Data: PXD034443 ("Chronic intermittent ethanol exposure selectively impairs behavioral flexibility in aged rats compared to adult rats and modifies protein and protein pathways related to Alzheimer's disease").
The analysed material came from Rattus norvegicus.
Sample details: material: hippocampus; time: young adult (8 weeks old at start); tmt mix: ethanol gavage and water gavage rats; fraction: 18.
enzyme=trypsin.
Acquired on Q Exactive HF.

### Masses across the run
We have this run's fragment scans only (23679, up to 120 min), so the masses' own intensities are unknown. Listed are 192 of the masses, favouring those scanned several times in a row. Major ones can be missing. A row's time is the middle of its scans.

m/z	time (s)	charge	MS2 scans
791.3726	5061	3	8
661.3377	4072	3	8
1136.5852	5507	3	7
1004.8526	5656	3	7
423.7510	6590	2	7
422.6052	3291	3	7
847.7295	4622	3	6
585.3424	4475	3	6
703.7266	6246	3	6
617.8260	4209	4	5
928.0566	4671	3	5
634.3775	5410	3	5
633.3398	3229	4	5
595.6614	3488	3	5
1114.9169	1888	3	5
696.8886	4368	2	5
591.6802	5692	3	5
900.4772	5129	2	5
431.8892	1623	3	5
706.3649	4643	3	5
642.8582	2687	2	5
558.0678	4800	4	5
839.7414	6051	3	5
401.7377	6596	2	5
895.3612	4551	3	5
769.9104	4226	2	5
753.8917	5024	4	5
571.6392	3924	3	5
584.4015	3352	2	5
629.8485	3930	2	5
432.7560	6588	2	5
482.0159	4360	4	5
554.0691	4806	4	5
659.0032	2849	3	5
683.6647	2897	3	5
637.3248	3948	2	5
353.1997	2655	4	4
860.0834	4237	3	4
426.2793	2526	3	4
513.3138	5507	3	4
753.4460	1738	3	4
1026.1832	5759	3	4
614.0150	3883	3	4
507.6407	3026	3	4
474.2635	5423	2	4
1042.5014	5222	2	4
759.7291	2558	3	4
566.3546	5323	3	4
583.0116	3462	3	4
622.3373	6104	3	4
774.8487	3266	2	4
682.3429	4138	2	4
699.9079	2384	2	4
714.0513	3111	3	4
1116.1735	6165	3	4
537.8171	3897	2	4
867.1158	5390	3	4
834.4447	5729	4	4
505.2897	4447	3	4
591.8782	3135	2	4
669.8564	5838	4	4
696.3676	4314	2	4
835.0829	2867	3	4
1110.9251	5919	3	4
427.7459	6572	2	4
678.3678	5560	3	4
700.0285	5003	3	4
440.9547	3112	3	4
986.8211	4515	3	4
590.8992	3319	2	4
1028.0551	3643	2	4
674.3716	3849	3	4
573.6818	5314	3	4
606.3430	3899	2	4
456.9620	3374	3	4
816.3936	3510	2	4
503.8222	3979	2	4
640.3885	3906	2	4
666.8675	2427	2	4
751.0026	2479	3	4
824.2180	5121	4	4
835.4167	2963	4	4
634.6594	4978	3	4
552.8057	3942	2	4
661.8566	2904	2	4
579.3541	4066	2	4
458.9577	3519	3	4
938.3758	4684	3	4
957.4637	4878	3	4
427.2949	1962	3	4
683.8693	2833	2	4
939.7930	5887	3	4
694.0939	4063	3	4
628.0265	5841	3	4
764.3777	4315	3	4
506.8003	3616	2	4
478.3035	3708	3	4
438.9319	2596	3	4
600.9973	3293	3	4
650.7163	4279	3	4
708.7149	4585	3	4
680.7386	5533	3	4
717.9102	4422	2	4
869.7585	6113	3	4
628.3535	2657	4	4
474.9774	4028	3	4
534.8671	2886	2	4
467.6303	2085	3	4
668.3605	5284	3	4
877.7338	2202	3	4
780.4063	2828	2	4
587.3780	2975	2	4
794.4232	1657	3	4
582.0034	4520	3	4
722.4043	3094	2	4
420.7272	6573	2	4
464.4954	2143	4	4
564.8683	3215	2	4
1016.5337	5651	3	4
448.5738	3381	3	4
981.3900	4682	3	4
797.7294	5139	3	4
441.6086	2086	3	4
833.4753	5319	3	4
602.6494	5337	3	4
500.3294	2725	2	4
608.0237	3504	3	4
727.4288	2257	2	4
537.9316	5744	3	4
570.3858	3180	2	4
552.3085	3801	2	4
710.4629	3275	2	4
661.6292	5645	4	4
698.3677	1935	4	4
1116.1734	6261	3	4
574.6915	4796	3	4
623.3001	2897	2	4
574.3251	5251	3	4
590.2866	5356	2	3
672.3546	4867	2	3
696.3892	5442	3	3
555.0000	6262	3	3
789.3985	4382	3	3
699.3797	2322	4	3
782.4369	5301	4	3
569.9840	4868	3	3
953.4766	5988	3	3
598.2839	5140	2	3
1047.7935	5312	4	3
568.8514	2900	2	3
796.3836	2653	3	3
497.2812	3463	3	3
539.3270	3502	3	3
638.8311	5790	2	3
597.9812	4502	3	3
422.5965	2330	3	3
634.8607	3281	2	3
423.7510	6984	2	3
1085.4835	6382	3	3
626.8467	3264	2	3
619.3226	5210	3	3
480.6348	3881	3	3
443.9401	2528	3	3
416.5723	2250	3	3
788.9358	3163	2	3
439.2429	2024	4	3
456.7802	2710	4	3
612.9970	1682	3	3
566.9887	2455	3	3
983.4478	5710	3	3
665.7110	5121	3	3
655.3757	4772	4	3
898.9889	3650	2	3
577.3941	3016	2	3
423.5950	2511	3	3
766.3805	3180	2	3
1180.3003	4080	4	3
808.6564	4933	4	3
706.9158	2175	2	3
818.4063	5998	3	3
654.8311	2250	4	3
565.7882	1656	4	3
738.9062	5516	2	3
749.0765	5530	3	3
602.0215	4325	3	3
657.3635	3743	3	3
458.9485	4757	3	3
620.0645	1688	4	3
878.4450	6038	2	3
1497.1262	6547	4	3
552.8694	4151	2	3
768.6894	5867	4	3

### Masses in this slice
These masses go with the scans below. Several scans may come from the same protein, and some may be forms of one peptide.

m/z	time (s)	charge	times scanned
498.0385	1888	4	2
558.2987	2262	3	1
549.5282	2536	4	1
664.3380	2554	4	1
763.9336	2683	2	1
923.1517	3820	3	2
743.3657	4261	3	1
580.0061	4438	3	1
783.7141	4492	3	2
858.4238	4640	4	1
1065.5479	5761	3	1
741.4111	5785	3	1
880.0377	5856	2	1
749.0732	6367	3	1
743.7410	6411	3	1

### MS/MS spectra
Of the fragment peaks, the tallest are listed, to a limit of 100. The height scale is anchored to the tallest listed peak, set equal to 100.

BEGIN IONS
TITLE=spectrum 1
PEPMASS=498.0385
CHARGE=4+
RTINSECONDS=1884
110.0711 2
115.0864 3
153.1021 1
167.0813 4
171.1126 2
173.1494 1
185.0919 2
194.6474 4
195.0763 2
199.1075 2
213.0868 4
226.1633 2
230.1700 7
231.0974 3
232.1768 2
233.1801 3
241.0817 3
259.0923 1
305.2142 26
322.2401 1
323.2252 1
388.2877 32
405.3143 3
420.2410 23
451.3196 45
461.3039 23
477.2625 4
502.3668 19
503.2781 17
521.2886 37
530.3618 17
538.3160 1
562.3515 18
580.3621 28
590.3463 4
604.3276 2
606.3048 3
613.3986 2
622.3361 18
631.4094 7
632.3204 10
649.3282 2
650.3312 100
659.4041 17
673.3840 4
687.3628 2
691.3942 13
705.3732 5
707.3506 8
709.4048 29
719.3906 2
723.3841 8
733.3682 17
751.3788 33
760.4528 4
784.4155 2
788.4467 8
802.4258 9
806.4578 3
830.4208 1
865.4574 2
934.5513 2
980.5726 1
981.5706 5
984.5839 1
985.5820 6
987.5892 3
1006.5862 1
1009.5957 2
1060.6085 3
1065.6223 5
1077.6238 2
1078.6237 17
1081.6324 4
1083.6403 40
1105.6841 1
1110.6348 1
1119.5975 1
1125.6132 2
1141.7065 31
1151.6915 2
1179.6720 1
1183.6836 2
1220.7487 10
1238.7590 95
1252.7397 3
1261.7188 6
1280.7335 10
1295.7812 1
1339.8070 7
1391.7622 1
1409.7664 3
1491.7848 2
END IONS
Peak annotations: TP-CO internal at 171.11, TP internal at 199.11, TE-H2O internal at 213.09, y1^2+ at 226.16, TE internal at 231.10, EE-H2O internal at 241.08, EE internal at 259.09, whole tag at 305.21, b1 at 420.24, y1 at 451.32, PK[+304.2071]-CO internal at 502.37, b2-H2O at 503.28, b2 at 521.29, PK[+304.2071] internal at 530.36, y2-H2O at 562.35, y2 at 580.36, TPK[+304.2071]-H2O internal at 613.40, a3 at 622.34, TPK[+304.2071] internal at 631.41, b3-H2O at 632.32, b3 at 650.33, PK[+304.2071]E internal at 659.40, y3-H2O at 691.39, y3 at 709.40, a4 at 723.38, b4-H2O at 733.37, b4 at 751.38, ETPK[+304.2071] internal at 760.45, PK[+304.2071]EE internal at 788.45, b5-H2O at 830.42, y4 at 1141.71, y5-H2O at 1220.75, y5 at 1238.76, a6 at 1252.74, b6 at 1280.73, y6 at 1339.81, b7-H2O at 1391.76, b7 at 1409.77
Best match: [+304.2071]-DTETPK[+304.2071]EEK[+304.2071] (confidence 0.99)
Protein: Brevican core protein (Bcan, P55068)

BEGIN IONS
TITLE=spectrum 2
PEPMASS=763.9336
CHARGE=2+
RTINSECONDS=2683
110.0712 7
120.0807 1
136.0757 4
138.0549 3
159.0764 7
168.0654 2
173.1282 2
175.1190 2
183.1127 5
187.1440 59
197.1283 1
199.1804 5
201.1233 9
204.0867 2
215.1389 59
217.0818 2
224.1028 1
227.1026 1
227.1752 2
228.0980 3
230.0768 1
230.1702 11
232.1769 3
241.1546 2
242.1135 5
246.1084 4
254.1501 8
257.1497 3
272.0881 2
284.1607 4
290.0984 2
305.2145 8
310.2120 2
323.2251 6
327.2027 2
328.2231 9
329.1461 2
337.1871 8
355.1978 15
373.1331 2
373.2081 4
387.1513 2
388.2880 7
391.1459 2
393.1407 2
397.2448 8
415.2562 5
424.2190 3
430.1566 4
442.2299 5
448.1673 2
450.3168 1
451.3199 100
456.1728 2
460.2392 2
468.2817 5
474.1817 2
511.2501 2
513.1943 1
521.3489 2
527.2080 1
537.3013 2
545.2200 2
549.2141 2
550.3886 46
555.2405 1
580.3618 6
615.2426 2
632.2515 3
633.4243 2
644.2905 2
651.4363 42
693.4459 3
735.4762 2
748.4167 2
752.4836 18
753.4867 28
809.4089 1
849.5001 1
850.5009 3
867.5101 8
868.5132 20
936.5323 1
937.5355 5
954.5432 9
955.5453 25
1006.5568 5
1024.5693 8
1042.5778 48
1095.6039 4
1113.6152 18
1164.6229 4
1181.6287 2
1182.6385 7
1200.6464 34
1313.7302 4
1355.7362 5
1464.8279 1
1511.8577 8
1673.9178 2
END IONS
Peak annotations: SA internal at 159.08, IS-CO internal at 173.13, IS-H2O internal at 183.11, a2 at 187.14, b2-H2O at 197.13, LI-CO internal at 199.18, IS internal at 201.12, b2 at 215.14, DT internal at 217.08, LI internal at 227.18, SAS-H2O internal at 228.10, SAS internal at 246.11, SSD-H2O internal at 272.09, SSD internal at 290.10, whole tag at 305.21, b3-H2O at 310.21, b3 at 328.22, SSDT internal at 391.15, b4-H2O at 397.24, b4 at 415.26, y1 at 451.32, b5-H2O at 468.28, y2 at 550.39, y3-H2O at 633.42, y3 at 651.44, y4 at 752.48, y5-H2O at 849.50, y5 at 867.51, y6-H2O at 936.53, y6 at 954.54, y9-H2O at 1181.63
Best match: TLISASSDTTVK[+304.2071] (confidence 0.99)
Protein: WD repeat-containing protein 48 (Wdr48, A6I3Y0)

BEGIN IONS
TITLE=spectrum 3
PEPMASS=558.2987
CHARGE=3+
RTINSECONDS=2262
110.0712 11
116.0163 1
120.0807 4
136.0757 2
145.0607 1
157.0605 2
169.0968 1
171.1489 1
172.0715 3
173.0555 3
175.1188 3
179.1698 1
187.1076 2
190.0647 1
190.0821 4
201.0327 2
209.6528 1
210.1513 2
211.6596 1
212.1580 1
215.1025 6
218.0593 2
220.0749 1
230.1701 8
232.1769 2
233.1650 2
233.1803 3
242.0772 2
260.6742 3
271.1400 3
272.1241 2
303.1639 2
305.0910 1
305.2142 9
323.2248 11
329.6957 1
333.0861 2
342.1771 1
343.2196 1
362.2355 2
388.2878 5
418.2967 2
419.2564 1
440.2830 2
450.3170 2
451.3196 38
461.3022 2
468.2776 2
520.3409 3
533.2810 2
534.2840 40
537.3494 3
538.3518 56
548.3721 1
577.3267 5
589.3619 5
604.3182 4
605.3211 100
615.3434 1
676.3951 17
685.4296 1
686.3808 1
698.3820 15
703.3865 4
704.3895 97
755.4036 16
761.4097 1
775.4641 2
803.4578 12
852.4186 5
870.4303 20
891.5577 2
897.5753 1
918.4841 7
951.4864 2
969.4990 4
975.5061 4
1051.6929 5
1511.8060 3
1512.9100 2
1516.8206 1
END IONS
Peak annotations: GN[+0.9840]-CO internal at 145.06, GN[+0.9840] internal at 173.06, VD-CO internal at 187.11, GC[+57.0215]-CO internal at 190.06, VD internal at 215.10, GC[+57.0215] internal at 218.06, y2-H2O^2+ at 260.67, VDG internal at 272.12, GC[+57.0215]S internal at 305.09, whole tag at 305.21, DGC[+57.0215] internal at 333.09, b1 at 362.24, b2 at 419.26, y1 at 451.32, y2-H2O at 520.34, b3 at 534.28, y2 at 538.35, a4 at 577.33, b4 at 605.32, a5 at 676.40, b5-H2O at 686.38, y3 at 698.38, b5 at 704.39, y4 at 755.40, a6 at 775.46, b6 at 803.46, y5-H2O at 852.42, y5 at 870.43, b7 at 918.48, y6-H2O at 951.49, y6 at 969.50, b8 at 975.51
Best match: [+304.2071]-GGN[+0.9840]AVVDGC[+57.0215]SK[+304.2071] (confidence 0.99)
Protein: Glutamate--cysteine ligase catalytic subunit (Gclc, P19468)

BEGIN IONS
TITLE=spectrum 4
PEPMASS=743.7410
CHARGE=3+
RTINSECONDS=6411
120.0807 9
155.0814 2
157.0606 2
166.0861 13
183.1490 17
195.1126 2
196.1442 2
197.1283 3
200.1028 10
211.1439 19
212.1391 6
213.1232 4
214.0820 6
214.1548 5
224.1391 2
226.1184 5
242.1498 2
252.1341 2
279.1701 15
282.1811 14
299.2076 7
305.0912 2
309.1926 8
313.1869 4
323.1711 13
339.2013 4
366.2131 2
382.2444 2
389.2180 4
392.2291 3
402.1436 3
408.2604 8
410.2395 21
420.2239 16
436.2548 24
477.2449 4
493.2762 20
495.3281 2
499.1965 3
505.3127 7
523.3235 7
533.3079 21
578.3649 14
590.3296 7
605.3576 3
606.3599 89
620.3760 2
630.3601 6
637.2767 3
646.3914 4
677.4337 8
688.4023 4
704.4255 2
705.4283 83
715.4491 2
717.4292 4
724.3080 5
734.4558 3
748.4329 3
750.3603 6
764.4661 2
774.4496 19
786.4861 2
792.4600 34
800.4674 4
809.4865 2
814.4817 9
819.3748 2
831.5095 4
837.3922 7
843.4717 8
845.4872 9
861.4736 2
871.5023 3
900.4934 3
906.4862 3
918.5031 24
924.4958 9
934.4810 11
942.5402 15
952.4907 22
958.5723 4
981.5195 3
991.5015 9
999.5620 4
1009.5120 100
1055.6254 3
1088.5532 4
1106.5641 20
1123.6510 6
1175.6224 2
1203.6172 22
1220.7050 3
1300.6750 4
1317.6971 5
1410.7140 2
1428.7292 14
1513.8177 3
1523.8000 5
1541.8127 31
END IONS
Peak annotations: immonium F at 120.08, GP internal at 155.08, y1 at 166.09, LP-CO internal at 183.15, PP internal at 195.11, AQ internal at 200.10, LP internal at 211.14, QL-CO internal at 214.15, PQ internal at 226.12, QL internal at 242.15, GPP internal at 252.13, y2 at 279.17, PLA internal at 282.18, SC[+57.0215]G internal at 305.09, LAQ internal at 313.19, PPQ internal at 323.17, PQL internal at 339.20, y3-H2O at 389.22, SC[+57.0215]GP internal at 402.14, a1 at 408.26, PLAQ internal at 410.24, PPPQ internal at 420.22, b1 at 436.25, b2 at 493.28, PLAQI internal at 523.32, PPPQL internal at 533.31, a3 at 578.36, b3 at 606.36, PQLPLA internal at 620.38, PPPQLP internal at 630.36, PPQLPL internal at 646.39, a4 at 677.43, y6 at 688.40, b4 at 705.43, a5 at 764.47, b5-H2O at 774.45, b5 at 792.46, a6 at 924.50, b6-H2O at 934.48, b6 at 952.49, a7 at 981.52, b7-H2O at 991.50, b7 at 1009.51, b8-H2O at 1088.55, b8 at 1106.56, y10 at 1123.65, a9 at 1175.62, b9 at 1203.62, y11 at 1220.71, b10 at 1300.68, b11-H2O at 1410.71, b11 at 1428.73, a12 at 1513.82, b12-H2O at 1523.80, b12 at 1541.81
Best match: [+304.2071]-MGLVSC[+57.0215]GPPPQLPLAQIF (confidence 0.99)
Protein: Brevican core protein (Bcan, P55068)

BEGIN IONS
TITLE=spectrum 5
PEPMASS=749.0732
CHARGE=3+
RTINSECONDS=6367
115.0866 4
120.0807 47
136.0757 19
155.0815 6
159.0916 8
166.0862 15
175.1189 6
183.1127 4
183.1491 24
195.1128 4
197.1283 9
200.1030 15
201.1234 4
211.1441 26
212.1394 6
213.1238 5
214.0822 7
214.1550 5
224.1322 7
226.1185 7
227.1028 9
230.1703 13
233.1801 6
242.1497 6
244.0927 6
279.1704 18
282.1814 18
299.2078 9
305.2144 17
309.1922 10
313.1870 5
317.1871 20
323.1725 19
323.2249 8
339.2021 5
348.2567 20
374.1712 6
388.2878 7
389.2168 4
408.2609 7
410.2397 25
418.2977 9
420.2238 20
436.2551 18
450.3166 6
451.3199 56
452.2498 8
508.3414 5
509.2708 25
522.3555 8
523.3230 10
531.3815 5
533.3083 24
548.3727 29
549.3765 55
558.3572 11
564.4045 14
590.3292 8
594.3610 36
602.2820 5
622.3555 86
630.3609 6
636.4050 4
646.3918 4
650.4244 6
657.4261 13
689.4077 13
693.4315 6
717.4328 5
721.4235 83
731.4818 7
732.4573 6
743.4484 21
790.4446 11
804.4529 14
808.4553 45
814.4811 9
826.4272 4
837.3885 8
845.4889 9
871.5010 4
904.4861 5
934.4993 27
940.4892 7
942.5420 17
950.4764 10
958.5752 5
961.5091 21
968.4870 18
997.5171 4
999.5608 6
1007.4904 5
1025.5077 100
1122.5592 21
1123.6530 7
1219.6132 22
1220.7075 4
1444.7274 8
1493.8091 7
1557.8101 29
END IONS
Against scan 4, this peptide measures about 16.00 Da heavier. The peaks in common include that scan's y1, y2, y10 and y11. Shifted by that mass: scan 4's b1 to 452.25, b2 to 509.27, b3 to 622.36, b4 to 721.42, b5 to 808.46.
Peak annotations: immonium F at 120.08, y1 at 166.09, y2 at 279.17, PLA internal at 282.18, whole tag at 305.21, LAQ internal at 313.19, PPQ internal at 323.17, PQL internal at 339.20, y3-H2O at 389.22, PLAQ internal at 410.24, PPPQ internal at 420.22, PPQL internal at 436.26, b1 at 452.25, b2 at 509.27, PLAQI internal at 523.32, PPPQL internal at 533.31, b3-CH4SO at 558.36, a3 at 594.36, b3 at 622.36, PPPQLP internal at 630.36, PPQLPL internal at 646.39, b4-CH4SO at 657.43, a4 at 693.43, b4 at 721.42, b5-H2O at 790.44, b5 at 808.46, b6-CH4SO at 904.49, a6 at 940.49, b6-H2O at 950.48, b7-CH4SO at 961.51, b6 at 968.49, a7 at 997.52, b7-H2O at 1007.49, b7 at 1025.51, b8 at 1122.56, y10 at 1123.65, b9 at 1219.61, y11 at 1220.71, b11 at 1444.73, b12-CH4SO at 1493.81, b12 at 1557.81
Best match: [+304.2071]-M[+15.9949]GLVSC[+57.0215]GPPPQLPLAQIF (confidence 0.99)
Protein: Brevican core protein (Bcan, P55068)

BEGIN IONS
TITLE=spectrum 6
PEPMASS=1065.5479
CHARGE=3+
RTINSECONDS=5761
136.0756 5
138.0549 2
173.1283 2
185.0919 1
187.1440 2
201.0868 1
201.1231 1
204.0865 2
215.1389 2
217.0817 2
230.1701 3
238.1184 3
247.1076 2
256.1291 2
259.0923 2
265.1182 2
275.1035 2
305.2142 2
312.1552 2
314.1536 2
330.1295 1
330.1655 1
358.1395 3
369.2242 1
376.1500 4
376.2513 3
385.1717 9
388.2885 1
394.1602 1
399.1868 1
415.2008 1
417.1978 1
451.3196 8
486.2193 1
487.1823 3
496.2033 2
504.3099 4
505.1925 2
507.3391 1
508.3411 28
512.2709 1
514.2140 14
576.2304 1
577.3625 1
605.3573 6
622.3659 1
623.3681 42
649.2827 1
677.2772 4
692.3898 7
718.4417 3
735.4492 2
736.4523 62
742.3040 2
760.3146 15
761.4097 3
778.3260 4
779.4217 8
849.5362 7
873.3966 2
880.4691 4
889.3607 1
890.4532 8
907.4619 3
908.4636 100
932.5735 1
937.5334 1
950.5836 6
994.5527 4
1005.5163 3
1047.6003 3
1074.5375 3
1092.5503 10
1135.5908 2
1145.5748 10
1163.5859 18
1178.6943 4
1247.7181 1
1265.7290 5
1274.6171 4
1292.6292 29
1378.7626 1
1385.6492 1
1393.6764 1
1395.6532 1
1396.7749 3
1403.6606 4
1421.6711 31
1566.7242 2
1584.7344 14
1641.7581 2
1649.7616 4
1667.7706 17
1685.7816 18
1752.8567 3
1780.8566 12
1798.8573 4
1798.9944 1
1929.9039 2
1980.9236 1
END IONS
Peak annotations: immonium Y at 136.08, SI-CO internal at 173.13, PS internal at 185.09, TL-CO internal at 187.14, AE internal at 201.09, SI internal at 201.12, TL internal at 215.14, SE internal at 217.08, PSA-H2O internal at 238.12, YT-H2O internal at 247.11, PSA internal at 256.13, EE internal at 259.09, YT internal at 265.12, whole tag at 305.21, IDT-H2O internal at 312.16, AEE internal at 330.13, IDT internal at 330.17, EYT-H2O internal at 376.15, b1 at 376.25, EPSA internal at 385.17, EYT internal at 394.16, SIDT internal at 417.20, y1 at 451.32, b2 at 504.31, y2 at 508.34, PSAEE internal at 514.21, a3 at 577.36, b3 at 605.36, y3 at 623.37, PSAEEY internal at 677.28, b4 at 692.39, y4-H2O at 718.44, y4 at 736.45, b5-H2O at 761.41, b5 at 779.42, y5 at 849.54, a6 at 880.47, b6-H2O at 890.45, b6 at 908.46, y6-H2O at 932.57, y6 at 950.58, b7 at 1005.52, y7-H2O at 1047.60, b8-H2O at 1074.54, b8 at 1092.55, a9 at 1135.59, b9-H2O at 1145.57, b9 at 1163.59, y8 at 1178.69, y9-H2O at 1247.72, y9 at 1265.73, b10-H2O at 1274.62, b10 at 1292.63, y10-H2O at 1378.76, a11 at 1393.68, y10 at 1396.77, b11-H2O at 1403.66, b11 at 1421.67, b12-H2O at 1566.72, b12 at 1584.73, b13-H2O at 1667.77, b13 at 1685.78, b14-H2O at 1780.86, b14 at 1798.86, b15 at 1929.90
Best match: [+304.2071]-AQTSSEPSAEEYTLMSIDTIIN[+0.9840]GK[+304.2071] (confidence 0.99)
Protein: Glutamate--cysteine ligase catalytic subunit (Gclc, P19468)

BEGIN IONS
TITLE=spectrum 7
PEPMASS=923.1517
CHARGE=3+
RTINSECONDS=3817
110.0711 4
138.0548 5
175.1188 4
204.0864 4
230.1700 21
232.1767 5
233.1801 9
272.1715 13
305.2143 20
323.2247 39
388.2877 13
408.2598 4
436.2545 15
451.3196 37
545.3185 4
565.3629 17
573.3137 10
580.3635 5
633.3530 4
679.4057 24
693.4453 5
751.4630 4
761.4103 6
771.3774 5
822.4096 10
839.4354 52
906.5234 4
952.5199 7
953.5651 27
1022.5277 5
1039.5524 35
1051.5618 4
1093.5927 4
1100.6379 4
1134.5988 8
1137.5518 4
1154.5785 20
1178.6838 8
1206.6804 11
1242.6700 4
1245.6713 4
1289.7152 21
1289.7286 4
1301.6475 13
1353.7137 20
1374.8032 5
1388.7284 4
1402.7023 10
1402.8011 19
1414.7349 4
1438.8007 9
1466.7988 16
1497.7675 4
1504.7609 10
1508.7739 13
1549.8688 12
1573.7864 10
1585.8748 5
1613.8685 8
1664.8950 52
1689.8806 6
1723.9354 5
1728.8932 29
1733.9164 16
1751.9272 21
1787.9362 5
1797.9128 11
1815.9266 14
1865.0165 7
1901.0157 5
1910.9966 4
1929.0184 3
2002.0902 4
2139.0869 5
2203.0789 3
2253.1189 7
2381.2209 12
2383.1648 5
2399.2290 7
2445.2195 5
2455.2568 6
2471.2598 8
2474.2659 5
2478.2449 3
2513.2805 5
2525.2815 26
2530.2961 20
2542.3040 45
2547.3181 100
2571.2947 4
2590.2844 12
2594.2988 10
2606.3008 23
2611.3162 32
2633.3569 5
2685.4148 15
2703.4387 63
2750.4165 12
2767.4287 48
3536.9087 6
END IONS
Peak annotations: immonium H at 110.07, whole tag at 305.21, a1 at 408.26, b1 at 436.25, y1 at 451.32, a2 at 545.32, y2 at 565.36, b2 at 573.31, y3 at 679.41, b4-H2O at 771.38, y4-NH3 at 822.41, y4 at 839.44, y5 at 952.52, y6-NH3 at 1022.53, y6 at 1039.55, y7-NH3 at 1137.55, y7 at 1154.58, y8 at 1301.65, y9 at 1414.73, b10-NH3 at 1797.91, b11-NH3 at 1911.00
Best match: [+304.2071]-MHESMK[+304.2071]LFDSIC[+57.0215]NNK[+304.2071] as its M+1 isotope (confidence 0.90)
Protein: Guanine nucleotide-binding protein G(i) subunit alpha-1 (Gnai1, P10824) (or a close relative)

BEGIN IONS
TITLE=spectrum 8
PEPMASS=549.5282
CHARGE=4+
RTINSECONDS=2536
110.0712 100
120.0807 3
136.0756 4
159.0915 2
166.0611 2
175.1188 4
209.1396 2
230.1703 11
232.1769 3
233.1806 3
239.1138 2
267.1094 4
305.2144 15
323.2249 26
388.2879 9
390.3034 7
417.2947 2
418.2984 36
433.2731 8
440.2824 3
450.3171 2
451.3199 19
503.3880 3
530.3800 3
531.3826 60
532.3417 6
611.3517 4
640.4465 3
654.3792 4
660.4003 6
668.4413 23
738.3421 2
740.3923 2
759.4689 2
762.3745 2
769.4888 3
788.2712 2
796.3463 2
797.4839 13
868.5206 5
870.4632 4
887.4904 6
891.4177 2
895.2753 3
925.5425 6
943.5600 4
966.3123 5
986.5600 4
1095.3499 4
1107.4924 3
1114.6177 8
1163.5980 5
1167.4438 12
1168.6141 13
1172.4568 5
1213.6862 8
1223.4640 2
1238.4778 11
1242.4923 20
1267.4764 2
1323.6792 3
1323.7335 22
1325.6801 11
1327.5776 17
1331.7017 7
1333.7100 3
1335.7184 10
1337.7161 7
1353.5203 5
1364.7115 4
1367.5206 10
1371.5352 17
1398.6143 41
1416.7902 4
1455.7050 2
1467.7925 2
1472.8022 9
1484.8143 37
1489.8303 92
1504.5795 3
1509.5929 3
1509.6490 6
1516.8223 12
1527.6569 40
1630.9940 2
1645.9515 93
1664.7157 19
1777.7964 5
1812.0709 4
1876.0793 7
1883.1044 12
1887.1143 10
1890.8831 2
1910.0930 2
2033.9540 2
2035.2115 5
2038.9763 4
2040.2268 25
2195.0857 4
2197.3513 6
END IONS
Peak annotations: immonium H at 110.07, immonium Y at 136.08, whole tag at 305.21, a1 at 390.30, b1 at 418.30, y1 at 451.32, a2 at 503.39, b2 at 531.38, y2 at 611.35, a3 at 640.45, b3 at 668.44, y3 at 740.39, a4 at 769.49, b4 at 797.48, b5 at 868.52, y4 at 891.42, b6 at 925.54, y6 at 1107.49, y8 at 1327.58, y9 at 1398.61, b10 at 1455.71, y10-H2O at 1509.65, y10 at 1527.66, y11 at 1664.72, y12 at 1777.80, precursor at 2195.09
Best match: [+304.2071]-IIHEAGYSEEEC[+57.0215]K[+304.2071] + a sodium ion in place of a proton (+21.982 Da) (site open) (confidence 0.90)
Protein: Guanine nucleotide-binding protein G(i) subunit alpha-1 (Gnai1, P10824)

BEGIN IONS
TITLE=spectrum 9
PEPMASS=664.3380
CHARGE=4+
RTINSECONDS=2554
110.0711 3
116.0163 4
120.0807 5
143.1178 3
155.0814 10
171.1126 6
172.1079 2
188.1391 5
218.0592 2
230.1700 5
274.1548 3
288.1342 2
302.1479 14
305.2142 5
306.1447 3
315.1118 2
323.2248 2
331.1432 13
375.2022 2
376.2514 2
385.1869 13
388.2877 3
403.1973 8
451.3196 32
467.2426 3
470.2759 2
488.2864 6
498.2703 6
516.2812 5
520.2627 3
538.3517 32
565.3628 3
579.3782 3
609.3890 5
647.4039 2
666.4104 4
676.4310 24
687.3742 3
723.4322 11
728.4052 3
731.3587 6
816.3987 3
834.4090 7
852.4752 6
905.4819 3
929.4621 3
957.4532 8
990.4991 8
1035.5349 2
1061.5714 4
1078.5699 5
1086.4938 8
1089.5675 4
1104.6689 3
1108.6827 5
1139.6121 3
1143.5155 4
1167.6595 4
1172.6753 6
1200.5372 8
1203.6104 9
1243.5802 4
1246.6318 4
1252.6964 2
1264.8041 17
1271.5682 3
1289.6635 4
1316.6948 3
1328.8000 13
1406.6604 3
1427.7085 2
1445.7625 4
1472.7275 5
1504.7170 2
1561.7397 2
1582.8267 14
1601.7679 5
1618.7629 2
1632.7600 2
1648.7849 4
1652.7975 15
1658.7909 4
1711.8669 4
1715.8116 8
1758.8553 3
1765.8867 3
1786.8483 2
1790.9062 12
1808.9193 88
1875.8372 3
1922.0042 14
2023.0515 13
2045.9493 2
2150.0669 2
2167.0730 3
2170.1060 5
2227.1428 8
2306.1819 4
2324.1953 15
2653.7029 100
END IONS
Peak annotations: immonium H at 110.07, immonium F at 120.08, a2 at 143.12, PG internal at 155.08, b2 at 171.11, GC[+57.0215] internal at 218.06, GFT-H2O internal at 288.13, PGF internal at 302.15, whole tag at 305.21, GFT internal at 306.14, GC[+57.0215]P internal at 315.11, b3 at 331.14, PGFT internal at 403.20, y1 at 451.32, PGFTL internal at 516.28, PEHR internal at 520.26, y2 at 538.35, y3 at 609.39, y4 at 666.41, y5 at 723.43, PEHRPN internal at 731.36, y6 at 852.48, b17-H2O^2+ at 957.45, y8 at 1078.57, y10 at 1289.66, y11 at 1445.76, y12 at 1582.83, y13 at 1711.87, y14-H2O at 1790.91, y14 at 1808.92, y15 at 1922.00, y16 at 2023.05, b19 at 2045.95, y17 at 2170.11, y18 at 2227.14, y19-H2O at 2306.18, y19 at 2324.20
Best match: LGC[+57.0215]PGFTLPEHRPNPEEGGASK[+304.2071] (confidence 0.99)
Protein: Glutamate--cysteine ligase catalytic subunit (Gclc, P19468)

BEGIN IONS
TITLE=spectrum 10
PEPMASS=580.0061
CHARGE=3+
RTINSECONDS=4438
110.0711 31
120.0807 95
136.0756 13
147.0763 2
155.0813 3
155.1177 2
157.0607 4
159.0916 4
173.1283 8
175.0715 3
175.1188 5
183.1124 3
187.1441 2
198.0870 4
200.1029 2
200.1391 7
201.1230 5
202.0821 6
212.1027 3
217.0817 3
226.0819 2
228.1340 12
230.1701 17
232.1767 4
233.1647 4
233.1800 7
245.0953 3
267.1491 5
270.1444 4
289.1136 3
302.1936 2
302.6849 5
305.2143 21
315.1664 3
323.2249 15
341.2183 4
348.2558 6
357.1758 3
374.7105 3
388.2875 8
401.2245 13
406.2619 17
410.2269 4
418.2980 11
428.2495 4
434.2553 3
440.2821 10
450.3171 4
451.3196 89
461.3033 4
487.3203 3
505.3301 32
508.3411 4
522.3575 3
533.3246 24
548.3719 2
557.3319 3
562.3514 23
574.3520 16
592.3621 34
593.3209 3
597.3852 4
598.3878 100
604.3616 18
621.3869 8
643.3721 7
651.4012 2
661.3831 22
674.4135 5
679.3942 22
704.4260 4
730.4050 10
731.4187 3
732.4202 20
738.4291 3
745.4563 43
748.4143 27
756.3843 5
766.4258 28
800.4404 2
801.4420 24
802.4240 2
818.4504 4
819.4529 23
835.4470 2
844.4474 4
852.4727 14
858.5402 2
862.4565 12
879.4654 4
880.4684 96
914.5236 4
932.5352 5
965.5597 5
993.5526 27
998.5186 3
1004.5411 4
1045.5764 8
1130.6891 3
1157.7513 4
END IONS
Peak annotations: immonium F at 120.08, SS-CO internal at 147.08, SS-H2O internal at 157.06, SS internal at 175.07, NL-CO internal at 200.14, SN internal at 202.08, NL internal at 228.13, SSN internal at 289.11, whole tag at 305.21, SNL internal at 315.17, b1 at 406.26, y1 at 451.32, b2-H2O at 487.32, b2 at 505.33, b3-H2O at 574.35, b3 at 592.36, y2 at 598.39, a4 at 651.40, b4-H2O at 661.38, b4 at 679.39, a5 at 738.43, y3 at 745.46, b5-H2O at 748.41, b5 at 766.43, a6 at 852.47, y4 at 858.54, b6-H2O at 862.46, b6 at 880.47, a7 at 965.56, b7 at 993.55
Best match: [+304.2071]-TVSSSNLFFK[+304.2071] (confidence 0.99)
Protein: FERM domain containing 5 (Frmd5, A0ABK0LPZ1)

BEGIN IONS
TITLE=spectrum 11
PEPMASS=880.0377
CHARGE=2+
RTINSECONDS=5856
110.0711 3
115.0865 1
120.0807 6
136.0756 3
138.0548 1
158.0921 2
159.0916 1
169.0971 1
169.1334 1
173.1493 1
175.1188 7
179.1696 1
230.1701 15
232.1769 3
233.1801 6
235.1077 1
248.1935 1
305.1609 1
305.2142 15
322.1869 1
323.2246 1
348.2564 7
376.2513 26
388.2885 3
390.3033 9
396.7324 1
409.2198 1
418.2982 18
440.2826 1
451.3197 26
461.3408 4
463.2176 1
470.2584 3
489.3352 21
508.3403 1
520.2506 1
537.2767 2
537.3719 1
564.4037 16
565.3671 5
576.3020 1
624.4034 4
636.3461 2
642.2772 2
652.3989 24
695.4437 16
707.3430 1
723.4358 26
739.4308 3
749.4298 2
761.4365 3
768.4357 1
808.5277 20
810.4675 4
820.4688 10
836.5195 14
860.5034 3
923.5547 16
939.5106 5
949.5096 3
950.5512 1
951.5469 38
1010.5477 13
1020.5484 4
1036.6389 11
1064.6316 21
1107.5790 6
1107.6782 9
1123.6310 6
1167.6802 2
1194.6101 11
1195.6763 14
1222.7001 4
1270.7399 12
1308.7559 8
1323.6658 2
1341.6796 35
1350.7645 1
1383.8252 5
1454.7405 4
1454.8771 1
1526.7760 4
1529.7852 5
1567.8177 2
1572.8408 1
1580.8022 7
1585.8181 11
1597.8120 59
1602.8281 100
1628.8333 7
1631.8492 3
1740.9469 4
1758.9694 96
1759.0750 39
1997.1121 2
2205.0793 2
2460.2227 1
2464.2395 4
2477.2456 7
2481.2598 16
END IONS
Peak annotations: immonium Y at 136.08, whole tag at 305.21, a1 at 348.26, b1 at 376.25, y1 at 451.32, a2 at 461.34, YAID internal at 463.22, b2 at 489.34, y2 at 564.40, a3 at 624.40, b3 at 652.40, y3 at 695.44, b4 at 723.44, y4 at 808.53, b5 at 836.52, y5 at 923.55, b6 at 951.55, y6 at 1036.64, b7 at 1064.63, y7 at 1107.68, a8 at 1167.68, b8 at 1195.68, y8 at 1270.74, b9 at 1308.76, y9 at 1383.83, precursor at 1759.08
Best match: [+304.2071]-AIYAIDLMLK[+304.2071] (confidence 0.99)
Protein: Tubulin tyrosine ligase like 12 (Ttll12, D4A1Q9)

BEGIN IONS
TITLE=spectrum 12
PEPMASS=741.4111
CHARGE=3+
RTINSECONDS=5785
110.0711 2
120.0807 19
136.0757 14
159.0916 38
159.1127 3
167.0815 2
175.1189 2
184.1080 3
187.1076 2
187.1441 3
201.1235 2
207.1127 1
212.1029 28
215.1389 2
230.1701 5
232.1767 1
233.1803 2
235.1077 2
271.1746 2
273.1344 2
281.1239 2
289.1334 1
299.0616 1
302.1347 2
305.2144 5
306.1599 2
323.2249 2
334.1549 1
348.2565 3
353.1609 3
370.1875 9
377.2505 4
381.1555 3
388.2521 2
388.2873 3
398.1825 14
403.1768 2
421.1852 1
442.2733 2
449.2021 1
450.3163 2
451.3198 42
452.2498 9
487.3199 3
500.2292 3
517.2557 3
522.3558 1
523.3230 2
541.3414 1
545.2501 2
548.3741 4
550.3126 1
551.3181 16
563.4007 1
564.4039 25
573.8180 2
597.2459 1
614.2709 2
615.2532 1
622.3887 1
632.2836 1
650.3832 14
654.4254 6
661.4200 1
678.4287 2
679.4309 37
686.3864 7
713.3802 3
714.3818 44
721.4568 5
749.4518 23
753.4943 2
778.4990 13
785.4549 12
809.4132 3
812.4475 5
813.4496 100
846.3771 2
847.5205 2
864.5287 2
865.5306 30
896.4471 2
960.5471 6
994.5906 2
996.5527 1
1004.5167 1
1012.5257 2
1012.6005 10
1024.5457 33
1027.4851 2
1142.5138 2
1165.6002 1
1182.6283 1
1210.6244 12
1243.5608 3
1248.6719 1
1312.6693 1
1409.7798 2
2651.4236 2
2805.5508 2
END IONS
Peak annotations: immonium F at 120.08, immonium Y at 136.08, immonium W at 159.09, SV-CO internal at 159.11, PN-CO internal at 184.11, SV internal at 187.11, FS-CO internal at 207.11, PN internal at 212.10, FS internal at 235.11, SVD internal at 302.13, whole tag at 305.21, WF-CO internal at 306.16, WF internal at 334.15, PNW internal at 398.18, WFS-H2O internal at 403.18, WFS internal at 421.19, FSVD internal at 449.20, y1 at 451.32, b1 at 452.25, b2-CH4SO at 487.32, a2 at 523.32, PNWF internal at 545.25, b2 at 551.32, y2 at 564.40, PNWFS internal at 632.28, b3-CH4SO at 650.38, y3-H2O at 661.42, y3 at 679.43, a3 at 686.39, b3 at 714.38, b4-CH4SO at 749.45, y4 at 778.50, a4 at 785.45, b4 at 813.45, y5-H2O at 847.52, y5 at 865.53, b6-CH4SO at 960.55, y6-H2O at 994.59, a6 at 996.55, y6 at 1012.60, b6 at 1024.55, a7 at 1182.63, b7 at 1210.62, y9 at 1409.78
Best match: [+304.2071]-M[+15.9949]VYVPNWFSVDLK[+304.2071] (confidence 0.99)
Protein: WD repeat-containing protein 48 (Wdr48, A6I3Y0)

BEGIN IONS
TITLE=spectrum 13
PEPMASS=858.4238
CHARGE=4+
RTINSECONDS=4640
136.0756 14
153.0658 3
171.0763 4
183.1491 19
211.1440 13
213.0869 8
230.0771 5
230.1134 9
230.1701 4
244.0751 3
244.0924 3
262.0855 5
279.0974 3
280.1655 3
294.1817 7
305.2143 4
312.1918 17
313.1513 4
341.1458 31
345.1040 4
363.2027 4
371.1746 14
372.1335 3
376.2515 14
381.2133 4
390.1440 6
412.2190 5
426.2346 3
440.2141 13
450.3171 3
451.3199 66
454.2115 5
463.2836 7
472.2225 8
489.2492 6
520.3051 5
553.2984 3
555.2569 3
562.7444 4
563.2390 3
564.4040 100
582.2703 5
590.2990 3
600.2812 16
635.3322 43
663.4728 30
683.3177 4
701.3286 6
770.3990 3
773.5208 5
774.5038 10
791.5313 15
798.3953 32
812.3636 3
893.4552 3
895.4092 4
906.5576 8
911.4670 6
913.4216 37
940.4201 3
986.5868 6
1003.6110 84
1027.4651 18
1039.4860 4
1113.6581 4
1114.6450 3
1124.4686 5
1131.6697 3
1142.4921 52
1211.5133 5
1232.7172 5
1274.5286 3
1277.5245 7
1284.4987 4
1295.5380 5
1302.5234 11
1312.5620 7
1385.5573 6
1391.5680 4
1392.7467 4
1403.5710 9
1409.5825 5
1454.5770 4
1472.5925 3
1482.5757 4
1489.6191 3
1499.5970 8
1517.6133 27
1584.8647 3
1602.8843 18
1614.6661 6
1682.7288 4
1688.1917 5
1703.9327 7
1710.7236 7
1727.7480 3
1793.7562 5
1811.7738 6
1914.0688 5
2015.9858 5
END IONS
Peak annotations: immonium Y at 136.08, PI-CO internal at 183.15, PI internal at 211.14, PD internal at 213.09, DN internal at 230.08, TQ internal at 230.11, C[+57.0215]T-H2O internal at 244.08, DQ internal at 244.09, C[+57.0215]T internal at 262.09, DY internal at 279.10, PIT-H2O internal at 294.18, whole tag at 305.21, PIT internal at 312.19, TNP internal at 313.15, QPD internal at 341.15, DND internal at 345.10, PLC[+57.0215] internal at 371.17, C[+57.0215]TQ-H2O internal at 372.13, b1 at 376.25, C[+57.0215]TQ internal at 390.14, TNPI internal at 426.23, PDQV internal at 440.21, y1 at 451.32, b2 at 463.28, TPLC[+57.0215] internal at 472.22, b3 at 520.31, PDQVI internal at 553.30, y2 at 564.40, PLC[+57.0215]TQ internal at 600.28, b4 at 635.33, y3 at 663.47, a5 at 770.40, y4-H2O at 773.52, y4-NH3 at 774.50, y4 at 791.53, b5 at 798.40, b6-H2O at 895.41, y5 at 906.56, b6 at 913.42, y6-NH3 at 986.59, y6 at 1003.61, b7 at 1027.47, y7-H2O at 1113.66, y7-NH3 at 1114.65, y7 at 1131.67, b8 at 1142.49, y8 at 1232.72, a9 at 1274.53, b9 at 1302.52, b10-H2O at 1385.56, y9 at 1392.75, b10 at 1403.57, a11 at 1489.62, b11-H2O at 1499.60, b11 at 1517.61, y11-H2O at 1584.86, y11 at 1602.88, b12 at 1614.67, y12 at 1703.93, b13-NH3 at 1710.72, b13 at 1727.75, b14-NH3 at 1811.77, y14 at 1914.07
Best match: [+304.2071]-ASGDYDNDC[+57.0215]TNPITPLC[+57.0215]TQPDQVIK[+304.2071] (confidence 0.99)
Protein: WD repeat-containing protein 48 (Wdr48, A6I3Y0)

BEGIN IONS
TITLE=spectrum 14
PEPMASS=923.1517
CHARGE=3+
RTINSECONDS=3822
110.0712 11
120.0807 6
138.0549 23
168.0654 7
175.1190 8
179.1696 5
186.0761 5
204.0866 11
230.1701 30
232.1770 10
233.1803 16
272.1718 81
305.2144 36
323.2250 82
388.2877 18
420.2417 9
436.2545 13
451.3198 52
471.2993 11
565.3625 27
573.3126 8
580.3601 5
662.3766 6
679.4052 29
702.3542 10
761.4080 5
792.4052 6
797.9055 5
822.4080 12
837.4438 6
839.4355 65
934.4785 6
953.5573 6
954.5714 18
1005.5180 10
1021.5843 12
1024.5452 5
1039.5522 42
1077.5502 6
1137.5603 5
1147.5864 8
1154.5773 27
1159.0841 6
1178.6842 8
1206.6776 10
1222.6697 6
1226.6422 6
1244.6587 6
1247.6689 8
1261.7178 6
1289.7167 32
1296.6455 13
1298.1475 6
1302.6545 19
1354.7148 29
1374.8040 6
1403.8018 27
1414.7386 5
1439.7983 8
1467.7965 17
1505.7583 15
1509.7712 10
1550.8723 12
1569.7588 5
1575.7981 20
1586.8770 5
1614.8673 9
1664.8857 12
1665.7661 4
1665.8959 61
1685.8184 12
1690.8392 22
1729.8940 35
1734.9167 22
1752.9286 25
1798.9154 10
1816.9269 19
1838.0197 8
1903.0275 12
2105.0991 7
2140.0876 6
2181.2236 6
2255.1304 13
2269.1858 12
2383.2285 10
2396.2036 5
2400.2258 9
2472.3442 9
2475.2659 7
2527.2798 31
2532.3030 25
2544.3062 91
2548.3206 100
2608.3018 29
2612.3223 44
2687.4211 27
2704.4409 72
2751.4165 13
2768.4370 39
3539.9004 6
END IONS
Peak annotations: immonium H at 110.07, immonium F at 120.08, whole tag at 305.21, b1 at 436.25, y1 at 451.32, y2 at 565.36, b2 at 573.31, y3-NH3 at 662.38, y3 at 679.41, b3 at 702.35, y4-NH3 at 822.41, y4 at 839.44, y12-NH3^2+ at 1024.55, y6 at 1039.55, y7-NH3 at 1137.56, y7 at 1154.58, y9 at 1414.74
Best match: [+304.2071]-MHESMK[+304.2071]LFDSIC[+57.0215]NNK[+304.2071] as its M+1 isotope (confidence 0.90)
Protein: Guanine nucleotide-binding protein G(i) subunit alpha-1 (Gnai1, P10824) (or a close relative)

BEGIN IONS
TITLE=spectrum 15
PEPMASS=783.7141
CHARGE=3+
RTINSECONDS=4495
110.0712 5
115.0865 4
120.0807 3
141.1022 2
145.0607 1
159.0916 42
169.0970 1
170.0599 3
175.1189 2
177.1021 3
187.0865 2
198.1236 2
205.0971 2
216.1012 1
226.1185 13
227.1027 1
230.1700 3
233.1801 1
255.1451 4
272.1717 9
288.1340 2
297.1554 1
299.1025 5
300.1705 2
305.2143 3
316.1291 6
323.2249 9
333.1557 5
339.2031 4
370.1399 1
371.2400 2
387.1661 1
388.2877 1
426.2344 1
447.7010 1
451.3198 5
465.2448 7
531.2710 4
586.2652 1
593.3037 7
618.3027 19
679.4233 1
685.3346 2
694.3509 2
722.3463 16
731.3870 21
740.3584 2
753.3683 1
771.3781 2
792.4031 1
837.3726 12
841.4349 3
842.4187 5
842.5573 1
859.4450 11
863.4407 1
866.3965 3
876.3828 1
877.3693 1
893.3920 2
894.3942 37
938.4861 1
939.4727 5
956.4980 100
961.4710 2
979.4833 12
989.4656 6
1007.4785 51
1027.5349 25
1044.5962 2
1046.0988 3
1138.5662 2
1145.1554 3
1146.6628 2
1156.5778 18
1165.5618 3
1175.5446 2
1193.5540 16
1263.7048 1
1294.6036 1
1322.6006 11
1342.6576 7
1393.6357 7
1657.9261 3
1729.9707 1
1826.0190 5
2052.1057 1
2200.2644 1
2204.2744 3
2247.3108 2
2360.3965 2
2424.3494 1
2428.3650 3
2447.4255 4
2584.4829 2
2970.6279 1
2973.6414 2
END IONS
Peak annotations: AP-CO internal at 141.10, immonium W at 159.09, AP internal at 169.10, y1 at 175.12, PQ-CO internal at 198.12, PQ internal at 226.12, y2-NH3 at 255.15, y2 at 272.17, WE-CO internal at 288.13, APQ internal at 297.16, LW internal at 300.17, whole tag at 305.21, WE internal at 316.13, PQI internal at 339.20, y3 at 371.24, WEA internal at 387.17, PQIS internal at 426.23, b1 at 465.24, y4 at 531.27, PQISC[+57.0215] internal at 586.27, b2 at 593.30, y5 at 618.30, PQISC[+57.0215]V internal at 685.33, a3 at 694.35, b3 at 722.35, y6 at 731.39, b4 at 837.37, y7-H2O at 841.43, y7-NH3 at 842.42, y7 at 859.45, a5 at 866.40, b5-H2O at 876.38, b5-NH3 at 877.37, b5 at 894.39, y8-H2O at 938.49, y8-NH3 at 939.47, y8 at 956.50, a6 at 979.48, b6-H2O at 989.47, b6 at 1007.48, y9 at 1027.53, y10-H2O at 1138.57, y10 at 1156.58, a7 at 1165.56, b7-H2O at 1175.54, b7 at 1193.55, a8 at 1294.60, b8 at 1322.60, y11 at 1342.66, b9 at 1393.64
Best match: [+304.2071]-C[+57.0215]QEN[+0.9840]GLWEAPQISC[+57.0215]VPR (confidence 0.99)
Protein: Brevican core protein (Bcan, P55068)

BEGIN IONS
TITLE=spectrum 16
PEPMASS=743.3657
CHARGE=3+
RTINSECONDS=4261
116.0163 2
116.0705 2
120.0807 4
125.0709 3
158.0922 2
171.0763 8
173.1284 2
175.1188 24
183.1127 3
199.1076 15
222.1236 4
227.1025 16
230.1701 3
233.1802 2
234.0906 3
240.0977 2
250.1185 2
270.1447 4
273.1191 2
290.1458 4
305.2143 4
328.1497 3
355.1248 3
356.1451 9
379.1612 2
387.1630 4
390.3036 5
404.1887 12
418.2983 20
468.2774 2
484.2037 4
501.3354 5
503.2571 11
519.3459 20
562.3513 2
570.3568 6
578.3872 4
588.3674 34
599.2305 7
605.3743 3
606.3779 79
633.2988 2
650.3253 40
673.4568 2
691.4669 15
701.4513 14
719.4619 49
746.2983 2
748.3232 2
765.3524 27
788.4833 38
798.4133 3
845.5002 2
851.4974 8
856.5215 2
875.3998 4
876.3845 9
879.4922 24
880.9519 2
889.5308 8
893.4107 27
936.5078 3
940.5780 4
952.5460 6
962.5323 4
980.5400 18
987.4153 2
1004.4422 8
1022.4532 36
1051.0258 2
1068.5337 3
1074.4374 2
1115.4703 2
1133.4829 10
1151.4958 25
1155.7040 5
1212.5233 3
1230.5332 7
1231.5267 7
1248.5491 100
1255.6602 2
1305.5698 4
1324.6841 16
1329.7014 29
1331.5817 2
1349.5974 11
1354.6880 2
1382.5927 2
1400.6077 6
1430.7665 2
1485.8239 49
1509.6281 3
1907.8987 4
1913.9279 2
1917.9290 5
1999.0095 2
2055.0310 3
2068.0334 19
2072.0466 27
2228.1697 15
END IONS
Peak annotations: immonium F at 120.08, y1-NH3 at 158.09, y1 at 175.12, TP internal at 199.11, PE internal at 227.10, y2-NH3 at 273.12, y2 at 290.15, whole tag at 305.21, TPE internal at 328.15, PEE internal at 356.15, y3-NH3 at 387.16, a1 at 390.30, y3 at 404.19, b1 at 418.30, PEEQ internal at 484.20, b2-H2O at 501.34, y4 at 503.26, b2 at 519.35, a3 at 578.39, b3-H2O at 588.37, PEEQD internal at 599.23, b3 at 606.38, y5-NH3 at 633.30, y5 at 650.33, a4 at 691.47, b4-H2O at 701.45, b4 at 719.46, PEEQDF internal at 746.30, y6-NH3 at 748.32, y6 at 765.35, a5 at 851.50, y7-H2O at 875.40, y7-NH3 at 876.38, b5 at 879.49, y7 at 893.41, a6 at 952.55, b6-H2O at 962.53, b6 at 980.54, y8-H2O at 1004.44, y8 at 1022.45, y9-H2O at 1133.48, y9 at 1151.50, y10-H2O at 1230.53, y10-NH3 at 1231.53, y10 at 1248.55, y11-H2O at 1331.58, y11 at 1349.60, y12 at 1509.63
Best match: [+304.2071]-LTSIC[+57.0215]TPEEQDFVNDR (confidence 0.99)
Protein: Brevican core protein (Bcan, P55068)

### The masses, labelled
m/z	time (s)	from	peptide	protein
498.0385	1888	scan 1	[+304.2071]-DTETPK[+304.2071]EEK[+304.2071]	Bcan
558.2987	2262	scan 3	[+304.2071]-GGN[+0.9840]AVVDGC[+57.0215]SK[+304.2071]	Gclc
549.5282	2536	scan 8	[+304.2071]-IIHEAGYSEEEC[+57.0215]K[+304.2071] with a sodium ion in place of a proton (+21.982 Da); the site is not settled	Gnai1
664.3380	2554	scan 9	LGC[+57.0215]PGFTLPEHRPNPEEGGASK[+304.2071]	Gclc
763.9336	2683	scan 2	TLISASSDTTVK[+304.2071]	Wdr48
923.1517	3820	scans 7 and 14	[+304.2071]-MHESMK[+304.2071]LFDSIC[+57.0215]NNK[+304.2071] as its M+1 isotope	Gnai1 (or a close relative)
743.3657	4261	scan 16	[+304.2071]-LTSIC[+57.0215]TPEEQDFVNDR	Bcan
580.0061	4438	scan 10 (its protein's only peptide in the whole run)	[+304.2071]-TVSSSNLFFK[+304.2071]	Frmd5 (rests on one peptide)
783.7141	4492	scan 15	[+304.2071]-C[+57.0215]QEN[+0.9840]GLWEAPQISC[+57.0215]VPR	Bcan
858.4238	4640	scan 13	[+304.2071]-ASGDYDNDC[+57.0215]TNPITPLC[+57.0215]TQPDQVIK[+304.2071]	Wdr48
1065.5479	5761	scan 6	[+304.2071]-AQTSSEPSAEEYTLMSIDTIIN[+0.9840]GK[+304.2071]	Gclc
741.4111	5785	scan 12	[+304.2071]-M[+15.9949]VYVPNWFSVDLK[+304.2071]	Wdr48
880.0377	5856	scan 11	[+304.2071]-AIYAIDLMLK[+304.2071]	Ttll12
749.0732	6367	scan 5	[+304.2071]-M[+15.9949]GLVSC[+57.0215]GPPPQLPLAQIF	Bcan
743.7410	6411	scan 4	[+304.2071]-MGLVSC[+57.0215]GPPPQLPLAQIF	Bcan

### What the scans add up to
- Scans 1, 4, 5, 15 and 16: 4 peptides of Brevican core protein (Bcan, P55068). These scans cover residues 456-464, 699-714, 786-803 and 834-850 of its 883 residues.
- Scans 2, 12 and 13: 3 peptides of WD repeat-containing protein 48 (Wdr48, A6I3Y0). These scans cover residues 89-100, 334-358 and 413-425 of its 712 residues.
- Scans 3, 6 and 9: 3 peptides of Glutamate--cysteine ligase catalytic subunit (Gclc, P19468). These scans cover residues 150-171 and 493-527 of its 637 residues.
- Scans 7, 8 and 14: 2 peptides of Guanine nucleotide-binding protein G(i) subunit alpha-1 (Gnai1, P10824). These scans cover residues 55-67 and 243-257 of its 354 residues. 1 of the peptides could also come from a close relative.